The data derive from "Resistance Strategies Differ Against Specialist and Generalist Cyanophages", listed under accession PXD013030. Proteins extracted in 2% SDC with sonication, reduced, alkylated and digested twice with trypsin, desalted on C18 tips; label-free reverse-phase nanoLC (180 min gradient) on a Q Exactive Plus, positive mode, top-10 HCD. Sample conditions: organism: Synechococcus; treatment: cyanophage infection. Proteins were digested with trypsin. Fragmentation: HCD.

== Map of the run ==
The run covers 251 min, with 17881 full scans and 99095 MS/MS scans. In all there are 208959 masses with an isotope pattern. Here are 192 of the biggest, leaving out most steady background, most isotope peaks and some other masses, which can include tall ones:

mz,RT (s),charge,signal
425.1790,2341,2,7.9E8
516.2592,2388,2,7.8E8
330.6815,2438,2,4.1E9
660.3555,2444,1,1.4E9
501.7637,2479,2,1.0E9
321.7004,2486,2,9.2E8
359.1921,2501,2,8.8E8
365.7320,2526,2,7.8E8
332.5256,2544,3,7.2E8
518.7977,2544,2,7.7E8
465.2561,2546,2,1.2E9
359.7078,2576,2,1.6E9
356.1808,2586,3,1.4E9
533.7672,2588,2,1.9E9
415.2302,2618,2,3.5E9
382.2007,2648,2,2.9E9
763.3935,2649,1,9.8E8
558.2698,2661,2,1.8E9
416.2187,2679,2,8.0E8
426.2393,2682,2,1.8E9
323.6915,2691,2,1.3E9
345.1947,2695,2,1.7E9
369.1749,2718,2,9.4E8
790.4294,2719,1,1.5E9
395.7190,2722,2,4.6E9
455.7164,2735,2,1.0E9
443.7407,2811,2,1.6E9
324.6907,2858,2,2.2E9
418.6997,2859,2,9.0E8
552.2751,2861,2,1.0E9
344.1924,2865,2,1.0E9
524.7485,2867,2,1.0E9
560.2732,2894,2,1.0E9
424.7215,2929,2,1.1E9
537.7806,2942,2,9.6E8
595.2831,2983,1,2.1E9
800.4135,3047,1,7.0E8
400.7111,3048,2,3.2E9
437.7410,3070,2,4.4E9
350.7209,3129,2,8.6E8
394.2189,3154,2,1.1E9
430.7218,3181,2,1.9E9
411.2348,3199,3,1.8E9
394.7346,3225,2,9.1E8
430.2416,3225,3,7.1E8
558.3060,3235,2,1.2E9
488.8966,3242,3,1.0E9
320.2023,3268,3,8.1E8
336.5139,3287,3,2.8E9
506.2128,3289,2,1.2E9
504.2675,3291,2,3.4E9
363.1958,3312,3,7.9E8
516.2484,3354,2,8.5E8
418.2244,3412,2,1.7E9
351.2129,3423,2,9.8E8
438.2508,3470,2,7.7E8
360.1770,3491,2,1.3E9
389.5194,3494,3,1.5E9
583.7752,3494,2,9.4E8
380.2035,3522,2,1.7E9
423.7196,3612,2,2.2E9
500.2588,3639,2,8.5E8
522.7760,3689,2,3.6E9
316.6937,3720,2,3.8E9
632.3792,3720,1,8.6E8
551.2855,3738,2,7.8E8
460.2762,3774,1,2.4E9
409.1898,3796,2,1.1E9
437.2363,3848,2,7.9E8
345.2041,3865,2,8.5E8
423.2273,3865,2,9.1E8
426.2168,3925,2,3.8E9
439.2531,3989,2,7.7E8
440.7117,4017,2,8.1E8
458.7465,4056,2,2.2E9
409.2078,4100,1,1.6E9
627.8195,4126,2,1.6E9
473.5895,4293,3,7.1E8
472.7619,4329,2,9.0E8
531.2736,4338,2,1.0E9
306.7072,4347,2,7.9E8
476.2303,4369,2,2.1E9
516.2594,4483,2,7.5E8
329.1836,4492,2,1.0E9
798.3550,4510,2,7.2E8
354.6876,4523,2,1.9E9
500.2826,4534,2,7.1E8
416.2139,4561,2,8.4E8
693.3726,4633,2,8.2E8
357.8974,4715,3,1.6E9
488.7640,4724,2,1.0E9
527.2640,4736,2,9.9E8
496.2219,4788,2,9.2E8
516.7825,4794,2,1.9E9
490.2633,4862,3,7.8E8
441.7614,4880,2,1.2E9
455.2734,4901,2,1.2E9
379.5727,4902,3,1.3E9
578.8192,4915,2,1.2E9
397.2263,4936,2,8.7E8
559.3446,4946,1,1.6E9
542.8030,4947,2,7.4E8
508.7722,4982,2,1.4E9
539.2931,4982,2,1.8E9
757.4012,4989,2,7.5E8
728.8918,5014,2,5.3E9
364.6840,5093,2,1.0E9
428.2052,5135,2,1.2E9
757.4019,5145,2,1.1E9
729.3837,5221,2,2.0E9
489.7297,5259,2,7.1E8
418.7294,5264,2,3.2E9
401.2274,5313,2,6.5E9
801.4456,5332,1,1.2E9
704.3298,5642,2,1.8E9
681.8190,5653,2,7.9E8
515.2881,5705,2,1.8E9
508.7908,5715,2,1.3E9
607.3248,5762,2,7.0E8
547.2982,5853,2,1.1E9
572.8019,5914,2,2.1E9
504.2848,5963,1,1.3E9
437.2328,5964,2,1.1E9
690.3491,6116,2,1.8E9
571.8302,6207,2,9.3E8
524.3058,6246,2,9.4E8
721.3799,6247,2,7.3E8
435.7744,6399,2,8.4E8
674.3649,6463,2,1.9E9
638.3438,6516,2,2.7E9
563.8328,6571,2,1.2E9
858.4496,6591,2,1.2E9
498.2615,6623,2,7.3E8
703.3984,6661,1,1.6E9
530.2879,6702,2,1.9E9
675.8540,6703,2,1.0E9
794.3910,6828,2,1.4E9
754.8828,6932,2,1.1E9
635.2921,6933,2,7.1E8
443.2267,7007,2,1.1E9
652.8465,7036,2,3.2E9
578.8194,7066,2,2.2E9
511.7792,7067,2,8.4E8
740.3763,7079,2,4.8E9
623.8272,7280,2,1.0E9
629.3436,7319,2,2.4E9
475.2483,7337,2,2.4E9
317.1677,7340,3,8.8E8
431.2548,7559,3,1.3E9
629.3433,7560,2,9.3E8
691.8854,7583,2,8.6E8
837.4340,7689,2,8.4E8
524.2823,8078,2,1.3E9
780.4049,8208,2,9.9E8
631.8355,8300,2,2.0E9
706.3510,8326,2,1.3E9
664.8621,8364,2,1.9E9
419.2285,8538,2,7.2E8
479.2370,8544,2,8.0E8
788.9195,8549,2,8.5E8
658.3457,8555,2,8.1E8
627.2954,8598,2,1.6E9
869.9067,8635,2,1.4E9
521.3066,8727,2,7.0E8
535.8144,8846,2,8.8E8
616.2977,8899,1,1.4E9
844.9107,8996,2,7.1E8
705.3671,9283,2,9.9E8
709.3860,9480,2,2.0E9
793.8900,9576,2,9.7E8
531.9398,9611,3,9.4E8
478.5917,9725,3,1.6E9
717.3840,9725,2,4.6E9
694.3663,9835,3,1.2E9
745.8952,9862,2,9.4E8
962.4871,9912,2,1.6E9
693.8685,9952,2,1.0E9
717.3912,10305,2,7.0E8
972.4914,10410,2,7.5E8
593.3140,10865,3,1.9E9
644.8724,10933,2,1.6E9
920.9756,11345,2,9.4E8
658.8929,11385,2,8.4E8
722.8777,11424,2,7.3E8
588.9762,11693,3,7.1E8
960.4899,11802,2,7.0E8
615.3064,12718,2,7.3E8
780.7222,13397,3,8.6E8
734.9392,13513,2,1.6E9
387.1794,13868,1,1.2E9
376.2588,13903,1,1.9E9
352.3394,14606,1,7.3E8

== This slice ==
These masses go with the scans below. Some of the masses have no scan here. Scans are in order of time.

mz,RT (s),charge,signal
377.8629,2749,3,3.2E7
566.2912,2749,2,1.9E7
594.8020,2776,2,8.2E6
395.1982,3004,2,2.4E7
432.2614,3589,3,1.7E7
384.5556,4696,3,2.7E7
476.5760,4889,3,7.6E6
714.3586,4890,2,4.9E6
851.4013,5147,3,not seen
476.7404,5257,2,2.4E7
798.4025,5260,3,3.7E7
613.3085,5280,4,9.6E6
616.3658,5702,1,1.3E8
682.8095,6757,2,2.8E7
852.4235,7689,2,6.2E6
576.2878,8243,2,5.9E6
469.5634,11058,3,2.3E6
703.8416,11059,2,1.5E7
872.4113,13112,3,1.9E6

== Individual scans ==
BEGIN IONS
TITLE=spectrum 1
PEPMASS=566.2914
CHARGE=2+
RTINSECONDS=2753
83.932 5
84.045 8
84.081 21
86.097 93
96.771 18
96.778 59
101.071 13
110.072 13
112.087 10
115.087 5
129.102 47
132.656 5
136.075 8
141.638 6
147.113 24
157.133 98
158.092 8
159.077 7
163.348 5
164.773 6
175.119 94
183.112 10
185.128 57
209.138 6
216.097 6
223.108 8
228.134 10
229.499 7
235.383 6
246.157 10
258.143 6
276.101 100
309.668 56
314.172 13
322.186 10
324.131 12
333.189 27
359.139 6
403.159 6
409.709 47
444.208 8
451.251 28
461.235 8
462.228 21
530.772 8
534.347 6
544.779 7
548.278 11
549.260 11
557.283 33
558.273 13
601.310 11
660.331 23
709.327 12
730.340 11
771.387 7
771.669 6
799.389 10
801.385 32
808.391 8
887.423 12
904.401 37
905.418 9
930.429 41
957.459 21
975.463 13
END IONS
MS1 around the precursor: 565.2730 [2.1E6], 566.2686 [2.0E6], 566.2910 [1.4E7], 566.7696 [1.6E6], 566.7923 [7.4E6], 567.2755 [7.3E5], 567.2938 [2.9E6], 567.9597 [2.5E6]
Assigned peaks: {"a2": 157.13, "y1": 175.12, "imm. L/I": 86.10, "b2": 185.13, "y5^2": 309.67, "y7^2": 409.71, "y8-17": 930.43, "precursor-18^2": 557.28, "y7-17": 801.39, "y3": 333.19, "b9": 957.46, "y4": 462.23, "b3": 314.17, "y6-17": 730.34, "y5-17": 601.31, "b7": 799.39, "imm. R-17": 112.09, "y2": 246.16, "y1-17": 158.09, "y9^2": 530.77, "imm. E-18": 84.05, "SA internal": 159.08}
Candidates:
#1 AIEAERESAR - very high, 99%

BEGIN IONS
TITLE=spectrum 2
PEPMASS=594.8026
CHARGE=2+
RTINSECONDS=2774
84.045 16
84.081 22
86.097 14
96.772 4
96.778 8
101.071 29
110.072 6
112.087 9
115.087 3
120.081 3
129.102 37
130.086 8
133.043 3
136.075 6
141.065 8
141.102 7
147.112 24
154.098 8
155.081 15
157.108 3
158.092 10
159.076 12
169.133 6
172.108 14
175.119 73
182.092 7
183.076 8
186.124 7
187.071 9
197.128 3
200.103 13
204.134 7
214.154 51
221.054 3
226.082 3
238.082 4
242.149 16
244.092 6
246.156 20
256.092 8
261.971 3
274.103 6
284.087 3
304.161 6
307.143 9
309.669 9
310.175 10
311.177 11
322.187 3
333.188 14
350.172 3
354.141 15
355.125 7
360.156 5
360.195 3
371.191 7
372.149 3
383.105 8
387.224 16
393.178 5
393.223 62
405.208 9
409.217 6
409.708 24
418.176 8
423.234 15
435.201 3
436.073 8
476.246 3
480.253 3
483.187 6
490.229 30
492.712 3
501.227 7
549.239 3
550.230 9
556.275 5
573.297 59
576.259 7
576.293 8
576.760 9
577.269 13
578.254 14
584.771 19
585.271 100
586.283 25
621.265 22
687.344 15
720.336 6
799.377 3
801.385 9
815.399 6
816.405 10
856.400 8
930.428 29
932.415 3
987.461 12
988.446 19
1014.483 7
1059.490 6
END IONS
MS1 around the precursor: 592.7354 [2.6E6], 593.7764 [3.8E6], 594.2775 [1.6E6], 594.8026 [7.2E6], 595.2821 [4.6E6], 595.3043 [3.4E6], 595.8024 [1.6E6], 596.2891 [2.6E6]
Compared with scan 1, the neutral mass is about 57.02 Da heavier. The peaks in common include scan 1's y1, y2, y3, y5^2 and y7^2. Moved by the same mass: scan 1's b2 to 242.15, b3 to 371.19, b9 to 1014.48.
Assigned peaks: {"y1": 175.12, "a2": 214.15, "y8-17": 930.43, "a1": 101.07, "precursor-17^2": 586.28, "y7^2": 409.71, "y2": 246.16, "b2": 242.15, "imm. E-18": 84.05, "imm. L/I": 86.10, "y3": 333.19, "y1-17": 158.09, "y5^2": 309.67, "imm. R-17": 112.09, "y7-17": 801.39, "b3": 371.19, "b9": 1014.48, "y1-18": 157.11}
Candidates:
#1 (cam)-AIEAERESAR - low, 60%

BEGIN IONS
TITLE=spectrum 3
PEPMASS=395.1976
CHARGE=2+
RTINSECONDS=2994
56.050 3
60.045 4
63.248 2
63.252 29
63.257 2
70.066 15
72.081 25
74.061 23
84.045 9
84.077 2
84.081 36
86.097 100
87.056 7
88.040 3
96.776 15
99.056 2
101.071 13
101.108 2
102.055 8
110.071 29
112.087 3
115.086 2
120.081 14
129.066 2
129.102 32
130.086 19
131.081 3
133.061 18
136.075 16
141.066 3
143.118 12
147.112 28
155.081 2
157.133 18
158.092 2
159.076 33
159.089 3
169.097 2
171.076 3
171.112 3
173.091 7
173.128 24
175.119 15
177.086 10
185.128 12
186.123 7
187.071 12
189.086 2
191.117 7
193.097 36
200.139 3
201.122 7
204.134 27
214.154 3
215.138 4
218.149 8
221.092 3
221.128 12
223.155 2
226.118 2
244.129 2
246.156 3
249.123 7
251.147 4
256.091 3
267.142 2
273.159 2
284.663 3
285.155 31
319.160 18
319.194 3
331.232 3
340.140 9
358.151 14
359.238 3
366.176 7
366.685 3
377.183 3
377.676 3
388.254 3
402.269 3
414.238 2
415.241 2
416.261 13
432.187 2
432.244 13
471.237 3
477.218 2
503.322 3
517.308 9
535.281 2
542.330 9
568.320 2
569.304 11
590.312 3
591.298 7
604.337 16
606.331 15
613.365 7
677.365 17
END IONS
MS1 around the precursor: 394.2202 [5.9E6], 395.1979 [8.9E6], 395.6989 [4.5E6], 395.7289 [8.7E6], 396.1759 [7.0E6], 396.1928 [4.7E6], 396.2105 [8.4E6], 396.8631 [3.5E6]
Assigned peaks: {"imm. L/I": 86.10, "a2": 193.10, "imm. K-17": 84.08, "y1-18": 129.10, "y5^2": 285.16, "imm. H": 110.07, "y1": 147.11, "y2": 204.13, "y1-17": 130.09, "y3": 319.16, "imm. Y": 136.08, "b3": 358.15, "y4": 432.24, "y5": 569.30, "b3-18": 340.14, "HLN(deam) internal": 366.18, "y2-18": 186.12, "y6^2": 366.69, "b2": 221.09, "b4": 471.24, "imm. K": 101.11}
Candidates:
#1 GYHLN(deam)GK - very high, 99%

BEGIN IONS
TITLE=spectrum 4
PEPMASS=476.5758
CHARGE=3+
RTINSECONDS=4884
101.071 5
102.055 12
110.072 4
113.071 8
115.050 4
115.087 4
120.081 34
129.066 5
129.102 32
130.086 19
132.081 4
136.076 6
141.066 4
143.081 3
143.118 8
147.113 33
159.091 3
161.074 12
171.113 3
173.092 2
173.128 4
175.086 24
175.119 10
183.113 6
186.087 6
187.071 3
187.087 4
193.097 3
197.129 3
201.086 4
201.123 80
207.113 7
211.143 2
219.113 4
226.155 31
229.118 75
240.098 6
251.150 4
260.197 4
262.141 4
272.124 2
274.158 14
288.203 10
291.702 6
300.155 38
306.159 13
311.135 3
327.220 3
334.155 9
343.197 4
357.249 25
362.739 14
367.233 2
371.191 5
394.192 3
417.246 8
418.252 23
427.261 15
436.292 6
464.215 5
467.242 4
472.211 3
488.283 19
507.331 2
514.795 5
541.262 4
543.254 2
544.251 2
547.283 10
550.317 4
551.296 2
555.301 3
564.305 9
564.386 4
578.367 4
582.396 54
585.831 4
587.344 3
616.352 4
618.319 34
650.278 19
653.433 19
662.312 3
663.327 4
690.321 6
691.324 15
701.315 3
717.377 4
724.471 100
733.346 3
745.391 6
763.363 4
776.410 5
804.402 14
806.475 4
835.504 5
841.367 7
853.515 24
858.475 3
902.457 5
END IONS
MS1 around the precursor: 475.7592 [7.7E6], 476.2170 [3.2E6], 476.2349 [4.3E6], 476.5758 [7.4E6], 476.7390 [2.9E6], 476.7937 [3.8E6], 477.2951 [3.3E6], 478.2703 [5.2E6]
Assigned peaks: {"y4": 488.28, "imm. E": 102.06, "y2": 288.20, "y1": 175.12, "y10^2": 564.31, "y3": 417.25, "b9": 841.37, "b3": 186.09, "y8": 902.46, "b2": 115.05, "y10-18^2": 555.30, "y5": 587.34}
Candidates:
#1 GGADPKGEEVAELR - high, 90%

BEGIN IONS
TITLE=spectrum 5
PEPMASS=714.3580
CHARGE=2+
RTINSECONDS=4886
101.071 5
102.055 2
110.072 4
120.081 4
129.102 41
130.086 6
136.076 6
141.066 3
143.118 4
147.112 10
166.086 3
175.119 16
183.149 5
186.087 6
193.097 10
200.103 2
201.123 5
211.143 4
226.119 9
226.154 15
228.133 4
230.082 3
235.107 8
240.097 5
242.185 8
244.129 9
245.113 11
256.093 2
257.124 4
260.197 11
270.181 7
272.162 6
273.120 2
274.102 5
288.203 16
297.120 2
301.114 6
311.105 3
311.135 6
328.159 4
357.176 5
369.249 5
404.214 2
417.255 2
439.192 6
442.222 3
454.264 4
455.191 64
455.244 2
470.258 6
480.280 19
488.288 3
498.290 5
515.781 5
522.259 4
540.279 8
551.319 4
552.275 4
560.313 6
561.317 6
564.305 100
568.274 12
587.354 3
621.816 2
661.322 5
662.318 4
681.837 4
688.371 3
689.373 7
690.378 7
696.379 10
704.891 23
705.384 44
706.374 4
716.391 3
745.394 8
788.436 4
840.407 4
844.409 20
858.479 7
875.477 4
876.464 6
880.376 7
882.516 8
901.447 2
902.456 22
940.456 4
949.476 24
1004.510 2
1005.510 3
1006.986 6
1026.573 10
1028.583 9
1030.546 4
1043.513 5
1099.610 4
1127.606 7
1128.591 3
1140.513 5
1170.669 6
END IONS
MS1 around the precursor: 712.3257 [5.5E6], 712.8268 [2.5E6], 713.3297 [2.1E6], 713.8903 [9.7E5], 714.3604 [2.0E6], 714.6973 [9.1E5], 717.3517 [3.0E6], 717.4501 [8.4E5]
The same neutral mass as scan 4, at another charge and at about the same time. The peaks in common include that scan's b3, y1, y2, y4, y5, y8 and y10^2.
Assigned peaks: {"y10^2": 564.31, "y8": 902.46, "y1": 175.12, "y2": 288.20, "y10": 1127.61, "b4": 301.11, "b3": 186.09, "b12": 1140.51, "y9^2": 515.78, "y9": 1030.55, "y6": 716.39, "y4": 488.29, "y5": 587.35, "y11^2": 621.82, "a4": 273.12, "imm. E": 102.06}
Candidates:
#1 GGADPKGEEVAELR - very high, 99%

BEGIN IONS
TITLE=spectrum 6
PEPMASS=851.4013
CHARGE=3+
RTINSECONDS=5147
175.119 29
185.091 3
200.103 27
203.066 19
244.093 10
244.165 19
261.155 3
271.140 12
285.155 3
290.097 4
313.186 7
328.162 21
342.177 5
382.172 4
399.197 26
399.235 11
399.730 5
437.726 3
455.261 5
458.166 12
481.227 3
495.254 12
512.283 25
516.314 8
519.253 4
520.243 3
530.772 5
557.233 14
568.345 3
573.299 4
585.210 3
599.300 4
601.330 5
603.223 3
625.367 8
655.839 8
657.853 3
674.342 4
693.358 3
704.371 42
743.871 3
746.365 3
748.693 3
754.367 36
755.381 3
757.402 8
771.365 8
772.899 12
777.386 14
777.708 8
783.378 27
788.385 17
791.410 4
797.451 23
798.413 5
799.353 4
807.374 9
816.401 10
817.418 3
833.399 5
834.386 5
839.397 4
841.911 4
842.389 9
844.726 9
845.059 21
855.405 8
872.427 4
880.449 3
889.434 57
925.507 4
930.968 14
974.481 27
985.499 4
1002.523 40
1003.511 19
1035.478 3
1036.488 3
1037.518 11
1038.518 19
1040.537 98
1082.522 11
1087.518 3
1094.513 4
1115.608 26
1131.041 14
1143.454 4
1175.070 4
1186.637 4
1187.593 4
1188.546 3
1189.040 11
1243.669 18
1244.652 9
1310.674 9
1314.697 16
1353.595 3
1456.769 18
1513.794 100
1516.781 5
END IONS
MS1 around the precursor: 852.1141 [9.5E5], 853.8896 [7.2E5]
Assigned peaks: {"y12^2": 704.37, "y20^3": 754.37, "y1": 175.12, "y17^2": 974.48, "y21^3": 783.38, "precursor-17^3": 845.06, "b2": 203.07, "y8": 1003.51, "b21^2": 1131.04, "y16^2": 930.97, "y13^2": 772.90, "y19^2": 1082.52, "b22^2 iso1": 1189.04, "y14^2": 816.40, "precursor-18^3": 844.73, "y11": 1310.67, "y4": 516.31, "y11^2": 655.84, "y9^2": 530.77, "b3": 290.10, "b11": 1143.45, "y10^2": 599.30, "y8-18": 985.50, "b22^2": 1188.55, "b6-18": 585.21, "y15^2": 880.45, "b13": 1353.60, "b6": 603.22}
Candidates:
#1 SDSPSESTQSHPLHGTDRDLIDR picked at isotope +2 - very high, 99%

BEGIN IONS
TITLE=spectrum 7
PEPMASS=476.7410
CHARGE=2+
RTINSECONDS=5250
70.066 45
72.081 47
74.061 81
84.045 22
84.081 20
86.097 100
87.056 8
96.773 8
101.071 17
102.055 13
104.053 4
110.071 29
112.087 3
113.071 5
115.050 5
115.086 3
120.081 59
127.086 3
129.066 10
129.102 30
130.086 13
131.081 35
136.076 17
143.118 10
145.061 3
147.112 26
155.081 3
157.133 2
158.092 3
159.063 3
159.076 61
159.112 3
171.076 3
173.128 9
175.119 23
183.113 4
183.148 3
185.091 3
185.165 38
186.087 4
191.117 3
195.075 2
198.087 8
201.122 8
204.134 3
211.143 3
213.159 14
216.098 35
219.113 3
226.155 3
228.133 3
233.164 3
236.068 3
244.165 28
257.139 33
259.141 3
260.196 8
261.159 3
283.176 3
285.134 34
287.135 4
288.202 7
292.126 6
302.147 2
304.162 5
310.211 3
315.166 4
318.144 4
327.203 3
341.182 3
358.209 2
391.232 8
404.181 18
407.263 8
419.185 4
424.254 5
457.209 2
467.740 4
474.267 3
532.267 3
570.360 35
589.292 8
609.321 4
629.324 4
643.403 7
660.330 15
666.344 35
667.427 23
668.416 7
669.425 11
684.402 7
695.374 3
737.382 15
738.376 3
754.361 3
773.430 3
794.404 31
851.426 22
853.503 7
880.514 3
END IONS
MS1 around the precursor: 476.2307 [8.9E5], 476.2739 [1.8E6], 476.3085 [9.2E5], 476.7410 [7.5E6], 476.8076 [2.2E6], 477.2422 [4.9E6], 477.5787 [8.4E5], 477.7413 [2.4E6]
Assigned peaks: {"imm. L/I": 86.10, "a1": 74.06, "b2": 159.08, "imm. F": 120.08, "a2": 131.08, "y6": 666.34, "b3": 216.10, "y8": 794.40, "y1-18": 129.10, "y1": 147.11, "y9": 851.43, "imm. K-17": 84.08, "GA-28 internal": 101.07, "y7": 737.38, "y1-17": 130.09, "GA internal": 129.07, "y3": 407.26, "b3-18": 198.09, "GG-28 internal": 87.06, "y2": 260.20, "GG internal": 115.05, "y5": 609.32, "GGA internal": 186.09, "b4": 287.14, "precursor-18^2": 467.74, "a4": 259.14, "FL internal": 261.16, "GS internal": 145.06, "FL-28 internal": 233.16}
Candidates:
#1 TGGAGSDFLK - very high, 99%

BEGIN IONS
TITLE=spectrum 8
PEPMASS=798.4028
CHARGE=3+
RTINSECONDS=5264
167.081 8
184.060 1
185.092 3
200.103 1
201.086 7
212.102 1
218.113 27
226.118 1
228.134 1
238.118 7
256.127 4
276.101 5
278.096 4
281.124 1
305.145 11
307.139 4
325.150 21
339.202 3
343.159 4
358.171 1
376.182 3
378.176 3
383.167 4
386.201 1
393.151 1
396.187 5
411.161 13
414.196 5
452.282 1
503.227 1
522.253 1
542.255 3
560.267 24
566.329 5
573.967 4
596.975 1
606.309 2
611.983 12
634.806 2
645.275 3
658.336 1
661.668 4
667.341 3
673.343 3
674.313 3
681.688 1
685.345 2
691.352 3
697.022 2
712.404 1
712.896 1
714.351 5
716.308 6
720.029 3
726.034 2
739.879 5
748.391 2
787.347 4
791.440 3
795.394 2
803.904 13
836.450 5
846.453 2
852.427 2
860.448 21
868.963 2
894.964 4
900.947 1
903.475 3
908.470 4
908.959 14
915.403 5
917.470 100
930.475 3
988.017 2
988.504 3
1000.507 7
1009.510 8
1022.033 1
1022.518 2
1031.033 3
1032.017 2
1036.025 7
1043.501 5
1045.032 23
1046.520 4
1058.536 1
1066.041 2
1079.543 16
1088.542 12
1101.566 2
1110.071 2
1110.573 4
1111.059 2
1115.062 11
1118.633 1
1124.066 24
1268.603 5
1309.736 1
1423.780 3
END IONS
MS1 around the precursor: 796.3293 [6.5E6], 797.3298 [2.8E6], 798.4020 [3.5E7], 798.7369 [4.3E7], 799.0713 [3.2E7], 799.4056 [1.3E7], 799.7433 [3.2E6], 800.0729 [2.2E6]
Assigned peaks: {"b17^2": 917.47, "y2": 218.11, "b22^2": 1124.07, "y6": 560.27, "b20^2": 1045.03, "b16^2": 860.45, "b21-18^2": 1079.54, "b17-17^2": 908.96, "b15^2": 803.90, "b4": 411.16, "b21^2": 1088.54, "y3": 305.15, "b22-18^2": 1115.06, "PS-18 internal": 167.08, "b19^2": 1009.51, "b20-18^2": 1036.03, "PSA-18 internal": 238.12, "y2-17": 201.09, "b19-18^2": 1000.51, "b7": 716.31, "b9": 915.40, "b10": 1043.50, "PLQLN internal": 566.33, "b12": 1268.60, "b14^2": 739.88, "PSASA internal": 414.20, "PSA internal": 256.13, "b8": 787.35, "PSAS internal": 343.16, "a4": 383.17, "b17-18^2": 908.47, "b6": 645.28, "QPL internal": 339.20, "PS internal": 185.09, "y6-18": 542.26, "y4": 376.18, "y7": 674.31, "b12^2": 634.81, "b15-17^2": 795.39, "LN internal": 228.13, "PQ internal": 226.12, "b10^2": 522.25, "y2-18": 200.10, "b4-18": 393.15, "PLQL internal": 452.28, "NP internal": 212.10, "y4-18": 358.17}
Candidates:
#1 GSEHPHAAQKPQPLQLNPSASAQ - very high, 99%

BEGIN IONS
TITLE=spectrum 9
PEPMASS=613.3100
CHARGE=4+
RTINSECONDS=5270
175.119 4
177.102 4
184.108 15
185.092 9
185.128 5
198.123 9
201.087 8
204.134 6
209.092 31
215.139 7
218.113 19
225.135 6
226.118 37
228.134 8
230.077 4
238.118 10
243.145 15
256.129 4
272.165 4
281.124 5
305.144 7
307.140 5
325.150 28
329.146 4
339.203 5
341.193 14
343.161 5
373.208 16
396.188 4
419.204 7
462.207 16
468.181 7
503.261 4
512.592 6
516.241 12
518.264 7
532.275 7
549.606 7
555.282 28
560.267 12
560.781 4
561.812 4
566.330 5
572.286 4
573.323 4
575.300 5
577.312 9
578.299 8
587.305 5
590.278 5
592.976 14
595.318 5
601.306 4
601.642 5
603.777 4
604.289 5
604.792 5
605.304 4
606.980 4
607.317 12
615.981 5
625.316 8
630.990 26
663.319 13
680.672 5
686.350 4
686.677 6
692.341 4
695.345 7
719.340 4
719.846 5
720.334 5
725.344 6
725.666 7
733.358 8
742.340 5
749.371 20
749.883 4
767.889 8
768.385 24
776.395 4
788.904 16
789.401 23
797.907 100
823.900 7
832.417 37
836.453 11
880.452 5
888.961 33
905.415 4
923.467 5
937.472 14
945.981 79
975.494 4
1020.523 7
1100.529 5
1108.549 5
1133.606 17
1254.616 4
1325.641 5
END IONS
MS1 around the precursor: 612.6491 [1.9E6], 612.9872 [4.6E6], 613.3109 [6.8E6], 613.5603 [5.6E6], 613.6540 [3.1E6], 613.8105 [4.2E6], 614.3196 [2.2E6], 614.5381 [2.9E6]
Assigned peaks: {"b17^2": 945.98, "b15^2": 832.42, "b16^2": 888.96, "b15^3": 555.28, "b17^3": 630.99, "b14^2": 768.39, "y2": 218.11, "b16^3": 592.98, "b17-17^2": 937.47, "b12^2": 663.32, "y6": 560.27, "PSA-18 internal": 238.12, "y2-17": 201.09, "y3": 305.14, "b15-17^2": 823.90, "b4": 468.18, "b14^3": 512.59, "QPL internal": 339.20, "b10": 1100.53, "b16-17^2": 880.45, "b11-18^2": 590.28, "PSAS internal": 343.16, "PLQLN internal": 566.33, "b12": 1325.64, "y11-17": 1108.55, "b19^3": 692.34, "PSA internal": 256.13}
Candidates:
#1 GSEH(cam)PHAAQKPQPLQLNPSASAQ - very low, 25%
#2 GSE(cam)HPHAAQKPQPLQLNPSASAQ - very low, 10%

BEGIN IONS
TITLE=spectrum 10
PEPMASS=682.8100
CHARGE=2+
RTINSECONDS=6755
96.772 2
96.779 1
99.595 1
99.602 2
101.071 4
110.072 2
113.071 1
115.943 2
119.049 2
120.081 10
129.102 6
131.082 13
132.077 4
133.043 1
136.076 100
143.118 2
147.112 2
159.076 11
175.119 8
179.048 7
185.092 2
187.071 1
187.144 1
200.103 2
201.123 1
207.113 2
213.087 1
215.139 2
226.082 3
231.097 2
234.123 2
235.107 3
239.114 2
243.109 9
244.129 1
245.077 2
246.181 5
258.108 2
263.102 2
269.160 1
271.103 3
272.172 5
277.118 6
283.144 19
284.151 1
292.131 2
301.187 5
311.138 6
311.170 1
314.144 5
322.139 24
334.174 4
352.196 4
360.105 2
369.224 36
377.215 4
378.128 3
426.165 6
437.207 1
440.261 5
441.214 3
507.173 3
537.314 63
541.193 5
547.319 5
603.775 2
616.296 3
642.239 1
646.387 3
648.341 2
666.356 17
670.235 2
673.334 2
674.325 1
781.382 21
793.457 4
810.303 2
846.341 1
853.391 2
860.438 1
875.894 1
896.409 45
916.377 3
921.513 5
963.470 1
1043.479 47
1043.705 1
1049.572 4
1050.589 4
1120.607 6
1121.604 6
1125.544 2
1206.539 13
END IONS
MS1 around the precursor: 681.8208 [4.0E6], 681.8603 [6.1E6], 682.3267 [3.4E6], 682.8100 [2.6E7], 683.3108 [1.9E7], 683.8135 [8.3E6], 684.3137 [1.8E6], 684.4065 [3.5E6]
Assigned peaks: {"imm. Y": 136.08, "y5": 537.31, "y9": 1043.48, "y8": 896.41, "y3": 369.22, "b3": 322.14, "y7": 781.38, "YF-28 internal": 283.14, "y6": 666.36, "y10": 1206.54, "a2": 131.08, "b2": 159.08, "imm. F": 120.08, "y1": 175.12, "YFD internal": 426.17, "YF internal": 311.14, "y2": 272.17, "y4": 440.26, "YFDD internal": 541.19, "y3-17": 352.20, "FDD internal": 378.13, "FDDE internal": 507.17, "AY internal": 235.11, "y6-18": 648.34, "y10^2": 603.78, "AY-28 internal": 207.11, "DDE internal": 360.11, "DE internal": 245.08, "FD internal": 263.10}
Candidates:
#1 SAYFDDEPAPPR - very high, 99%

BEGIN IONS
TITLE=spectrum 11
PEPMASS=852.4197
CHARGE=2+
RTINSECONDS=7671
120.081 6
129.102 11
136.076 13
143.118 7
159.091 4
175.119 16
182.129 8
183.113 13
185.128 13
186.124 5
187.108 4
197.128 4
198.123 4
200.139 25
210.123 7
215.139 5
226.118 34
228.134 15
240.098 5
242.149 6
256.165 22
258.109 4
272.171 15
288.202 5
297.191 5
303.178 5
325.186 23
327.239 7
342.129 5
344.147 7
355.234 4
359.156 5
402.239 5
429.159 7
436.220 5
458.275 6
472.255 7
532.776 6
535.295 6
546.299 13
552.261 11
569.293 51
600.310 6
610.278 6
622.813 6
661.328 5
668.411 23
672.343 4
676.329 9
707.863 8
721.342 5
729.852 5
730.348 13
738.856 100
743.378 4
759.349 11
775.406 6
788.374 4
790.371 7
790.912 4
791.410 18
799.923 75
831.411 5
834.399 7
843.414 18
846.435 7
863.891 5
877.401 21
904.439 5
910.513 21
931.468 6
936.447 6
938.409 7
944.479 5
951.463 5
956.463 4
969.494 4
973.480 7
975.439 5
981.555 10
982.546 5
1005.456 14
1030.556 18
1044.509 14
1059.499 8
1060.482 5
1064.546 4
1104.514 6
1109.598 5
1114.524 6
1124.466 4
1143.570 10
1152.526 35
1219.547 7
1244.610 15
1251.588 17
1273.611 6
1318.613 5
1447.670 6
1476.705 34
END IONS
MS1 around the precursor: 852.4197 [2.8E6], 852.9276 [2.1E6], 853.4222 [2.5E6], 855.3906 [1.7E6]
Assigned peaks: {"y13^2": 738.86, "y10": 1152.53, "y13": 1476.71, "a2": 200.14, "b3": 325.19, "y8": 877.40, "precursor-18^2": 843.41, "y11": 1251.59, "y1": 175.12, "b2": 228.13, "y9": 1005.46, "y5": 546.30, "y13-17^2": 730.35, "PQVF internal": 472.26, "b2-18": 210.12, "y7": 790.37, "PQVFQ internal": 600.31, "imm. F": 120.08, "y6": 661.33, "y2": 288.20, "a3": 297.19, "b4-17": 436.22, "y13-18^2": 729.85}
Candidates:
#1 QVPQVFQSEDSGNIR - very high, 99%

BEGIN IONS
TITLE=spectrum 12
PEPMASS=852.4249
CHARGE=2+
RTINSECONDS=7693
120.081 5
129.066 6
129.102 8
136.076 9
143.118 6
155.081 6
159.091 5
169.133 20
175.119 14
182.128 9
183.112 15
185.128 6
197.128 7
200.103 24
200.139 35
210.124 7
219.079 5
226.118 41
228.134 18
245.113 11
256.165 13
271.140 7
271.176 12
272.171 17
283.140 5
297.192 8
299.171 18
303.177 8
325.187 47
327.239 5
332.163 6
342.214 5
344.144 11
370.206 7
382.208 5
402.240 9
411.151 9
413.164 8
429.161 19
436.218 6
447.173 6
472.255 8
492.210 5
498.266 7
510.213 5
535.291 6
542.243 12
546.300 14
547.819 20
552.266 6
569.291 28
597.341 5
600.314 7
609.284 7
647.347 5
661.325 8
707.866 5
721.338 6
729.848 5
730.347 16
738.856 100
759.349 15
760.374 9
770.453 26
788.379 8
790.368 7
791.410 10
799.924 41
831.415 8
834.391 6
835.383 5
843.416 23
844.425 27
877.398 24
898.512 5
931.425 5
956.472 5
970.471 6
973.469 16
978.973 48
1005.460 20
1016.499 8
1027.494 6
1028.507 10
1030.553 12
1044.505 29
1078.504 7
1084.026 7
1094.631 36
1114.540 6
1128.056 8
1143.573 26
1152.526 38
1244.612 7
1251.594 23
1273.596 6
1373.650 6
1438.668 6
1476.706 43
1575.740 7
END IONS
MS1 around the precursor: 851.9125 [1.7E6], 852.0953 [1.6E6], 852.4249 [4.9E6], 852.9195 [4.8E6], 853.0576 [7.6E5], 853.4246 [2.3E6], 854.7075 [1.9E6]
Same precursor as scan 11 and at about the same time. Recurring here: that scan's y6, y7, y8, y9, y10, y11, y13 and y13^2.
Assigned peaks: {"y13^2": 738.86, "b3": 325.19, "y13": 1476.71, "y10": 1152.53, "a2": 200.14, "y8": 877.40, "precursor-18^2": 843.42, "y11": 1251.59, "y9": 1005.46, "b2": 228.13, "y13-17^2": 730.35, "y5": 546.30, "y1": 175.12, "y2-17": 271.18, "PQVF internal": 472.26, "a3": 297.19, "y6": 661.33, "PQVFQ internal": 600.31, "b2-18": 210.12, "y7": 790.37, "b5-17": 535.29, "b4-17": 436.22, "imm. F": 120.08, "FQSE internal": 492.21, "y13-18^2": 729.85}
Candidates:
#1 QVPQVFQSEDSGNIR - very high, 99%

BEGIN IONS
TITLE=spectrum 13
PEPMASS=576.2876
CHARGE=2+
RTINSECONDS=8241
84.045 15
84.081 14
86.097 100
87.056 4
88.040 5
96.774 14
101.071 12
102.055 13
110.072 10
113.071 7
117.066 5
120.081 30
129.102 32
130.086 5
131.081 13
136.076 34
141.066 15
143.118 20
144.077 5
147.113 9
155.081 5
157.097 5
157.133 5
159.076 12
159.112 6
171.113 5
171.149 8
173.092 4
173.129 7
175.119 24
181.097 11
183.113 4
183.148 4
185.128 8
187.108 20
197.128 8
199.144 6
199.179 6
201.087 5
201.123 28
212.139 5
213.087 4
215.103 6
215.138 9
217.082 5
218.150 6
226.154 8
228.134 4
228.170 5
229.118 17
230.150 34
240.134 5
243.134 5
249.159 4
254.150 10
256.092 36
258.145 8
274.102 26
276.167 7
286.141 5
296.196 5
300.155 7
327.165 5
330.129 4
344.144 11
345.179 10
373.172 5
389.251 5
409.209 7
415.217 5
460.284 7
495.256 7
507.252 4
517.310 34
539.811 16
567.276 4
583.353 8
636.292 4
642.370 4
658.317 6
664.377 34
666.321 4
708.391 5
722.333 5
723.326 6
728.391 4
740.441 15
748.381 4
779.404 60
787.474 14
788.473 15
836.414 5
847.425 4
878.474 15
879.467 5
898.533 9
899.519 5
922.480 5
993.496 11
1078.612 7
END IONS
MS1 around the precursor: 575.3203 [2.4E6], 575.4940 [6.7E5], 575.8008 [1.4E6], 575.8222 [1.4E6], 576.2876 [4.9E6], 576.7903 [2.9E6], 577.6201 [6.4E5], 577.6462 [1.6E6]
Assigned peaks: {"imm. L/I": 86.10, "y7": 779.40, "b3-18": 256.09, "y5": 517.31, "y6": 664.38, "imm. F": 120.08, "b3": 274.10, "y1": 175.12, "b2-18": 141.07, "y8": 878.47, "a2": 131.08, "b2": 159.08, "y9": 993.50, "a4": 345.18, "y4": 460.28, "y2": 276.17, "y3": 389.25, "b4": 373.17, "imm. D": 88.04, "DVD internal": 330.13}
Candidates:
#1 GTDVDFGALTR - very high, 99%

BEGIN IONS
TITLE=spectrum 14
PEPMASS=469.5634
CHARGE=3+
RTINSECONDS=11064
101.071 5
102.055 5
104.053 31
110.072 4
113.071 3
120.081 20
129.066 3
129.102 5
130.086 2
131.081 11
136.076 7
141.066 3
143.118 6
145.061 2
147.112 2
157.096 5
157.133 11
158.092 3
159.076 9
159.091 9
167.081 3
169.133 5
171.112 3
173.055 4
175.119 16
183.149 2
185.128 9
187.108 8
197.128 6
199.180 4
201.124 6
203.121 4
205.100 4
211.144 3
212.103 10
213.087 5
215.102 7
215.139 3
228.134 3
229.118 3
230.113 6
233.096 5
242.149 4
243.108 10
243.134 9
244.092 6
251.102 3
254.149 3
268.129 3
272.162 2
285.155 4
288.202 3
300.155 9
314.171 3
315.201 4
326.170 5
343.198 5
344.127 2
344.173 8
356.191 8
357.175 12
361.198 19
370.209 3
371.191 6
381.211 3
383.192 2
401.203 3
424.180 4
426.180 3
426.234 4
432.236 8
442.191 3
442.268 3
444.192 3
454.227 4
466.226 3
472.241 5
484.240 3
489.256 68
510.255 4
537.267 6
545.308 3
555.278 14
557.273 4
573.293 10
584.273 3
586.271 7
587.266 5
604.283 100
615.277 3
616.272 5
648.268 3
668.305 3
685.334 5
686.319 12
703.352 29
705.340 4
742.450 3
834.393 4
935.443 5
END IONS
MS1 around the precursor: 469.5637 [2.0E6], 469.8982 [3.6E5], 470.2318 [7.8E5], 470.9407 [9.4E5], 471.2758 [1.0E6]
Assigned peaks: {"y5": 604.28, "y4": 489.26, "imm. M": 104.05, "y6": 703.35, "y2": 361.20, "y1": 175.12, "b6-18": 555.28, "b7-18": 686.32, "a2": 131.08, "AL-28 internal": 157.13, "b3-18": 212.10, "b6": 573.29, "AL internal": 185.13, "b2": 159.08, "imm. W": 159.09, "LE internal": 243.13, "VD-28 internal": 187.11, "y2-17": 344.17, "y3": 432.24, "y5-18": 586.27, "VD internal": 215.10, "DGA internal": 244.09, "b3": 230.11, "b4": 343.20, "TM internal": 233.10, "GA-28 internal": 101.07, "imm. E": 102.06, "y8": 935.44, "b5": 472.24, "TM-28 internal": 205.10, "y7": 834.39, "a4": 315.20, "b5-18": 454.23, "DG internal": 173.06, "y1-17": 158.09, "b2-18": 141.07, "LE-28 internal": 215.14, "SAL-18 internal": 254.15, "ALE internal": 314.17, "SALE internal": 401.20, "GA internal": 129.07, "DG-28 internal": 145.06, "SAL internal": 272.16}
Candidates:
#1 ASALETMVDGAWR - very high, 99%

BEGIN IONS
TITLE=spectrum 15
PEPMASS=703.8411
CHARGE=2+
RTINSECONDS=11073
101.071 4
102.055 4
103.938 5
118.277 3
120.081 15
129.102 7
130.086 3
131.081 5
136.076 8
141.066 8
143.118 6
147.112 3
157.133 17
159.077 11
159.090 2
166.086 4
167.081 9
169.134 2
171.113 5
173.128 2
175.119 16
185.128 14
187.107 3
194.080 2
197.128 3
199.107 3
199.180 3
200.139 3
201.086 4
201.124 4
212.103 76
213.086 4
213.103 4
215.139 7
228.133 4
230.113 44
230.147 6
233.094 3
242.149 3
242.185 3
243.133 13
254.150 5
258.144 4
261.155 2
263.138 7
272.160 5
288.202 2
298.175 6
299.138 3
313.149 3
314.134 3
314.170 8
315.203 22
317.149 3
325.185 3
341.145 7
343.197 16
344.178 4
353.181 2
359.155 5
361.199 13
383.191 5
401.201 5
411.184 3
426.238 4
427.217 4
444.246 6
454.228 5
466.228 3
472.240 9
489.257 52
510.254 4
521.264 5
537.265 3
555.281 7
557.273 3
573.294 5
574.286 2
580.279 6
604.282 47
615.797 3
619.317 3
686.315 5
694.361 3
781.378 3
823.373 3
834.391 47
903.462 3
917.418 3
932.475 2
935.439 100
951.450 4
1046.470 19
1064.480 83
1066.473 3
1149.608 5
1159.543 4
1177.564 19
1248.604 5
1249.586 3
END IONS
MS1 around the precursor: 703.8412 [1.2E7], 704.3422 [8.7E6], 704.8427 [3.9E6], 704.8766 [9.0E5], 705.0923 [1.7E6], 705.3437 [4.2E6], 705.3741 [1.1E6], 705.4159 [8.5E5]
Same neutral mass as scan 14, at another charge and at about the same time. Recurring here: that scan's b4, b5, y1, y2, y4, y5, y7 and y8.
Assigned peaks: {"y8": 935.44, "y9": 1064.48, "b3-18": 212.10, "y4": 489.26, "y5": 604.28, "y7": 834.39, "b3": 230.11, "a4": 315.20, "y10": 1177.56, "AL-28 internal": 157.13, "b4": 343.20, "y1": 175.12, "AL internal": 185.13, "LE internal": 243.13, "y2": 361.20, "b2": 159.08, "b5": 472.24, "ALE internal": 314.17, "b2-18": 141.07, "LE-28 internal": 215.14, "b6-18": 555.28, "a5": 444.25, "y10-18^2": 580.28, "SAL internal": 272.16, "SAL-18 internal": 254.15, "b7-18": 686.32, "b5-18": 454.23, "a2": 131.08, "SALE internal": 401.20, "y11": 1248.60, "imm. E": 102.06, "LET internal": 344.18, "y11-18^2": 615.80, "b4-18": 325.19, "TM internal": 233.09, "imm. W": 159.09}
Candidates:
#1 ASALETMVDGAWR - very high, 99%

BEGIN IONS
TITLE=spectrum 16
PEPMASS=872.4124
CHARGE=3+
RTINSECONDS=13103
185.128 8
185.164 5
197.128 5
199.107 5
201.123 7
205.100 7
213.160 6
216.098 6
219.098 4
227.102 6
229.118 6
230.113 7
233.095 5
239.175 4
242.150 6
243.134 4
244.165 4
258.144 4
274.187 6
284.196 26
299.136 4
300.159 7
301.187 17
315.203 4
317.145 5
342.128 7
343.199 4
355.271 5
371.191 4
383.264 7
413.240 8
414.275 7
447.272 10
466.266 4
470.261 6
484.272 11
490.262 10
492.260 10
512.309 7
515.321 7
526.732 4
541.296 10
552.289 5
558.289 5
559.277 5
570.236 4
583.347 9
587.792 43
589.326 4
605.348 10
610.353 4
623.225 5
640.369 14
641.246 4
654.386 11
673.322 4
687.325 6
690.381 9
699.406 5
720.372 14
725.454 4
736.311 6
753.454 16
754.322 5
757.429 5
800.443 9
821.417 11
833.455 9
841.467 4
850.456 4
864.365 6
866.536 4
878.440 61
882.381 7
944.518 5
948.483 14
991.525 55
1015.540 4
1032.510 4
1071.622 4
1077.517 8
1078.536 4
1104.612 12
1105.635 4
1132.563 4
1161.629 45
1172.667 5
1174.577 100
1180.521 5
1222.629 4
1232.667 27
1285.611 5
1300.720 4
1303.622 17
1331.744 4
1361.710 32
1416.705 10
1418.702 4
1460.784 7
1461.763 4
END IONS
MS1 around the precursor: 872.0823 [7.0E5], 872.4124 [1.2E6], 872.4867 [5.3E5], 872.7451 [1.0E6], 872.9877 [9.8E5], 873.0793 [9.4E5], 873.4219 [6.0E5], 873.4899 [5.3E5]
Assigned peaks: {"y10": 1174.58, "y10^2": 587.79, "y11": 1303.62, "y6": 720.37, "y8": 948.48, "y12": 1416.71, "y5": 605.35, "y4": 492.26, "y7": 833.46, "y9": 1077.52, "b8": 882.38, "PED internal": 342.13, "a2": 205.10, "LGA internal": 242.15, "b6-18": 736.31, "y2": 274.19, "GAS internal": 216.10, "b11-18": 1180.52, "STQ internal": 317.15, "b6": 754.32, "b2": 233.10, "y11-18": 1285.61, "STQ-18 internal": 299.14, "QLE internal": 371.19, "TQL internal": 343.20, "b5": 641.25}
Candidates:
#1 TMC(cam)TFLGASTQLEPEDLDLSMVR picked at isotope +1 - very high, 99%

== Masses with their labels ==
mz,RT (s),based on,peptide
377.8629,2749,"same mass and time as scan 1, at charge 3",AIEAERESAR
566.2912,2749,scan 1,AIEAERESAR
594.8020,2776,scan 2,(cam)-AIEAERESAR (uncertain)
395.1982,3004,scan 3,GYHLN(deam)GK
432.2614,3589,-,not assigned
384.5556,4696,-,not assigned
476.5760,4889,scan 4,GGADPKGEEVAELR
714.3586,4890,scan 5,GGADPKGEEVAELR
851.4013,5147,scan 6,SDSPSESTQSHPLHGTDRDLIDR picked at isotope +2
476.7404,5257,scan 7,TGGAGSDFLK
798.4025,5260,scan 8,GSEHPHAAQKPQPLQLNPSASAQ
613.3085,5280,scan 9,GSEH(cam)PHAAQKPQPLQLNPSASAQ (only a guess)
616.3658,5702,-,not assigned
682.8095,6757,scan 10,SAYFDDEPAPPR
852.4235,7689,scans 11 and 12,QVPQVFQSEDSGNIR
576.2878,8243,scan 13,GTDVDFGALTR
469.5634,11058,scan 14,ASALETMVDGAWR
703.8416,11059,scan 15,ASALETMVDGAWR
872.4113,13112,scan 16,TMC(cam)TFLGASTQLEPEDLDLSMVR picked at isotope +1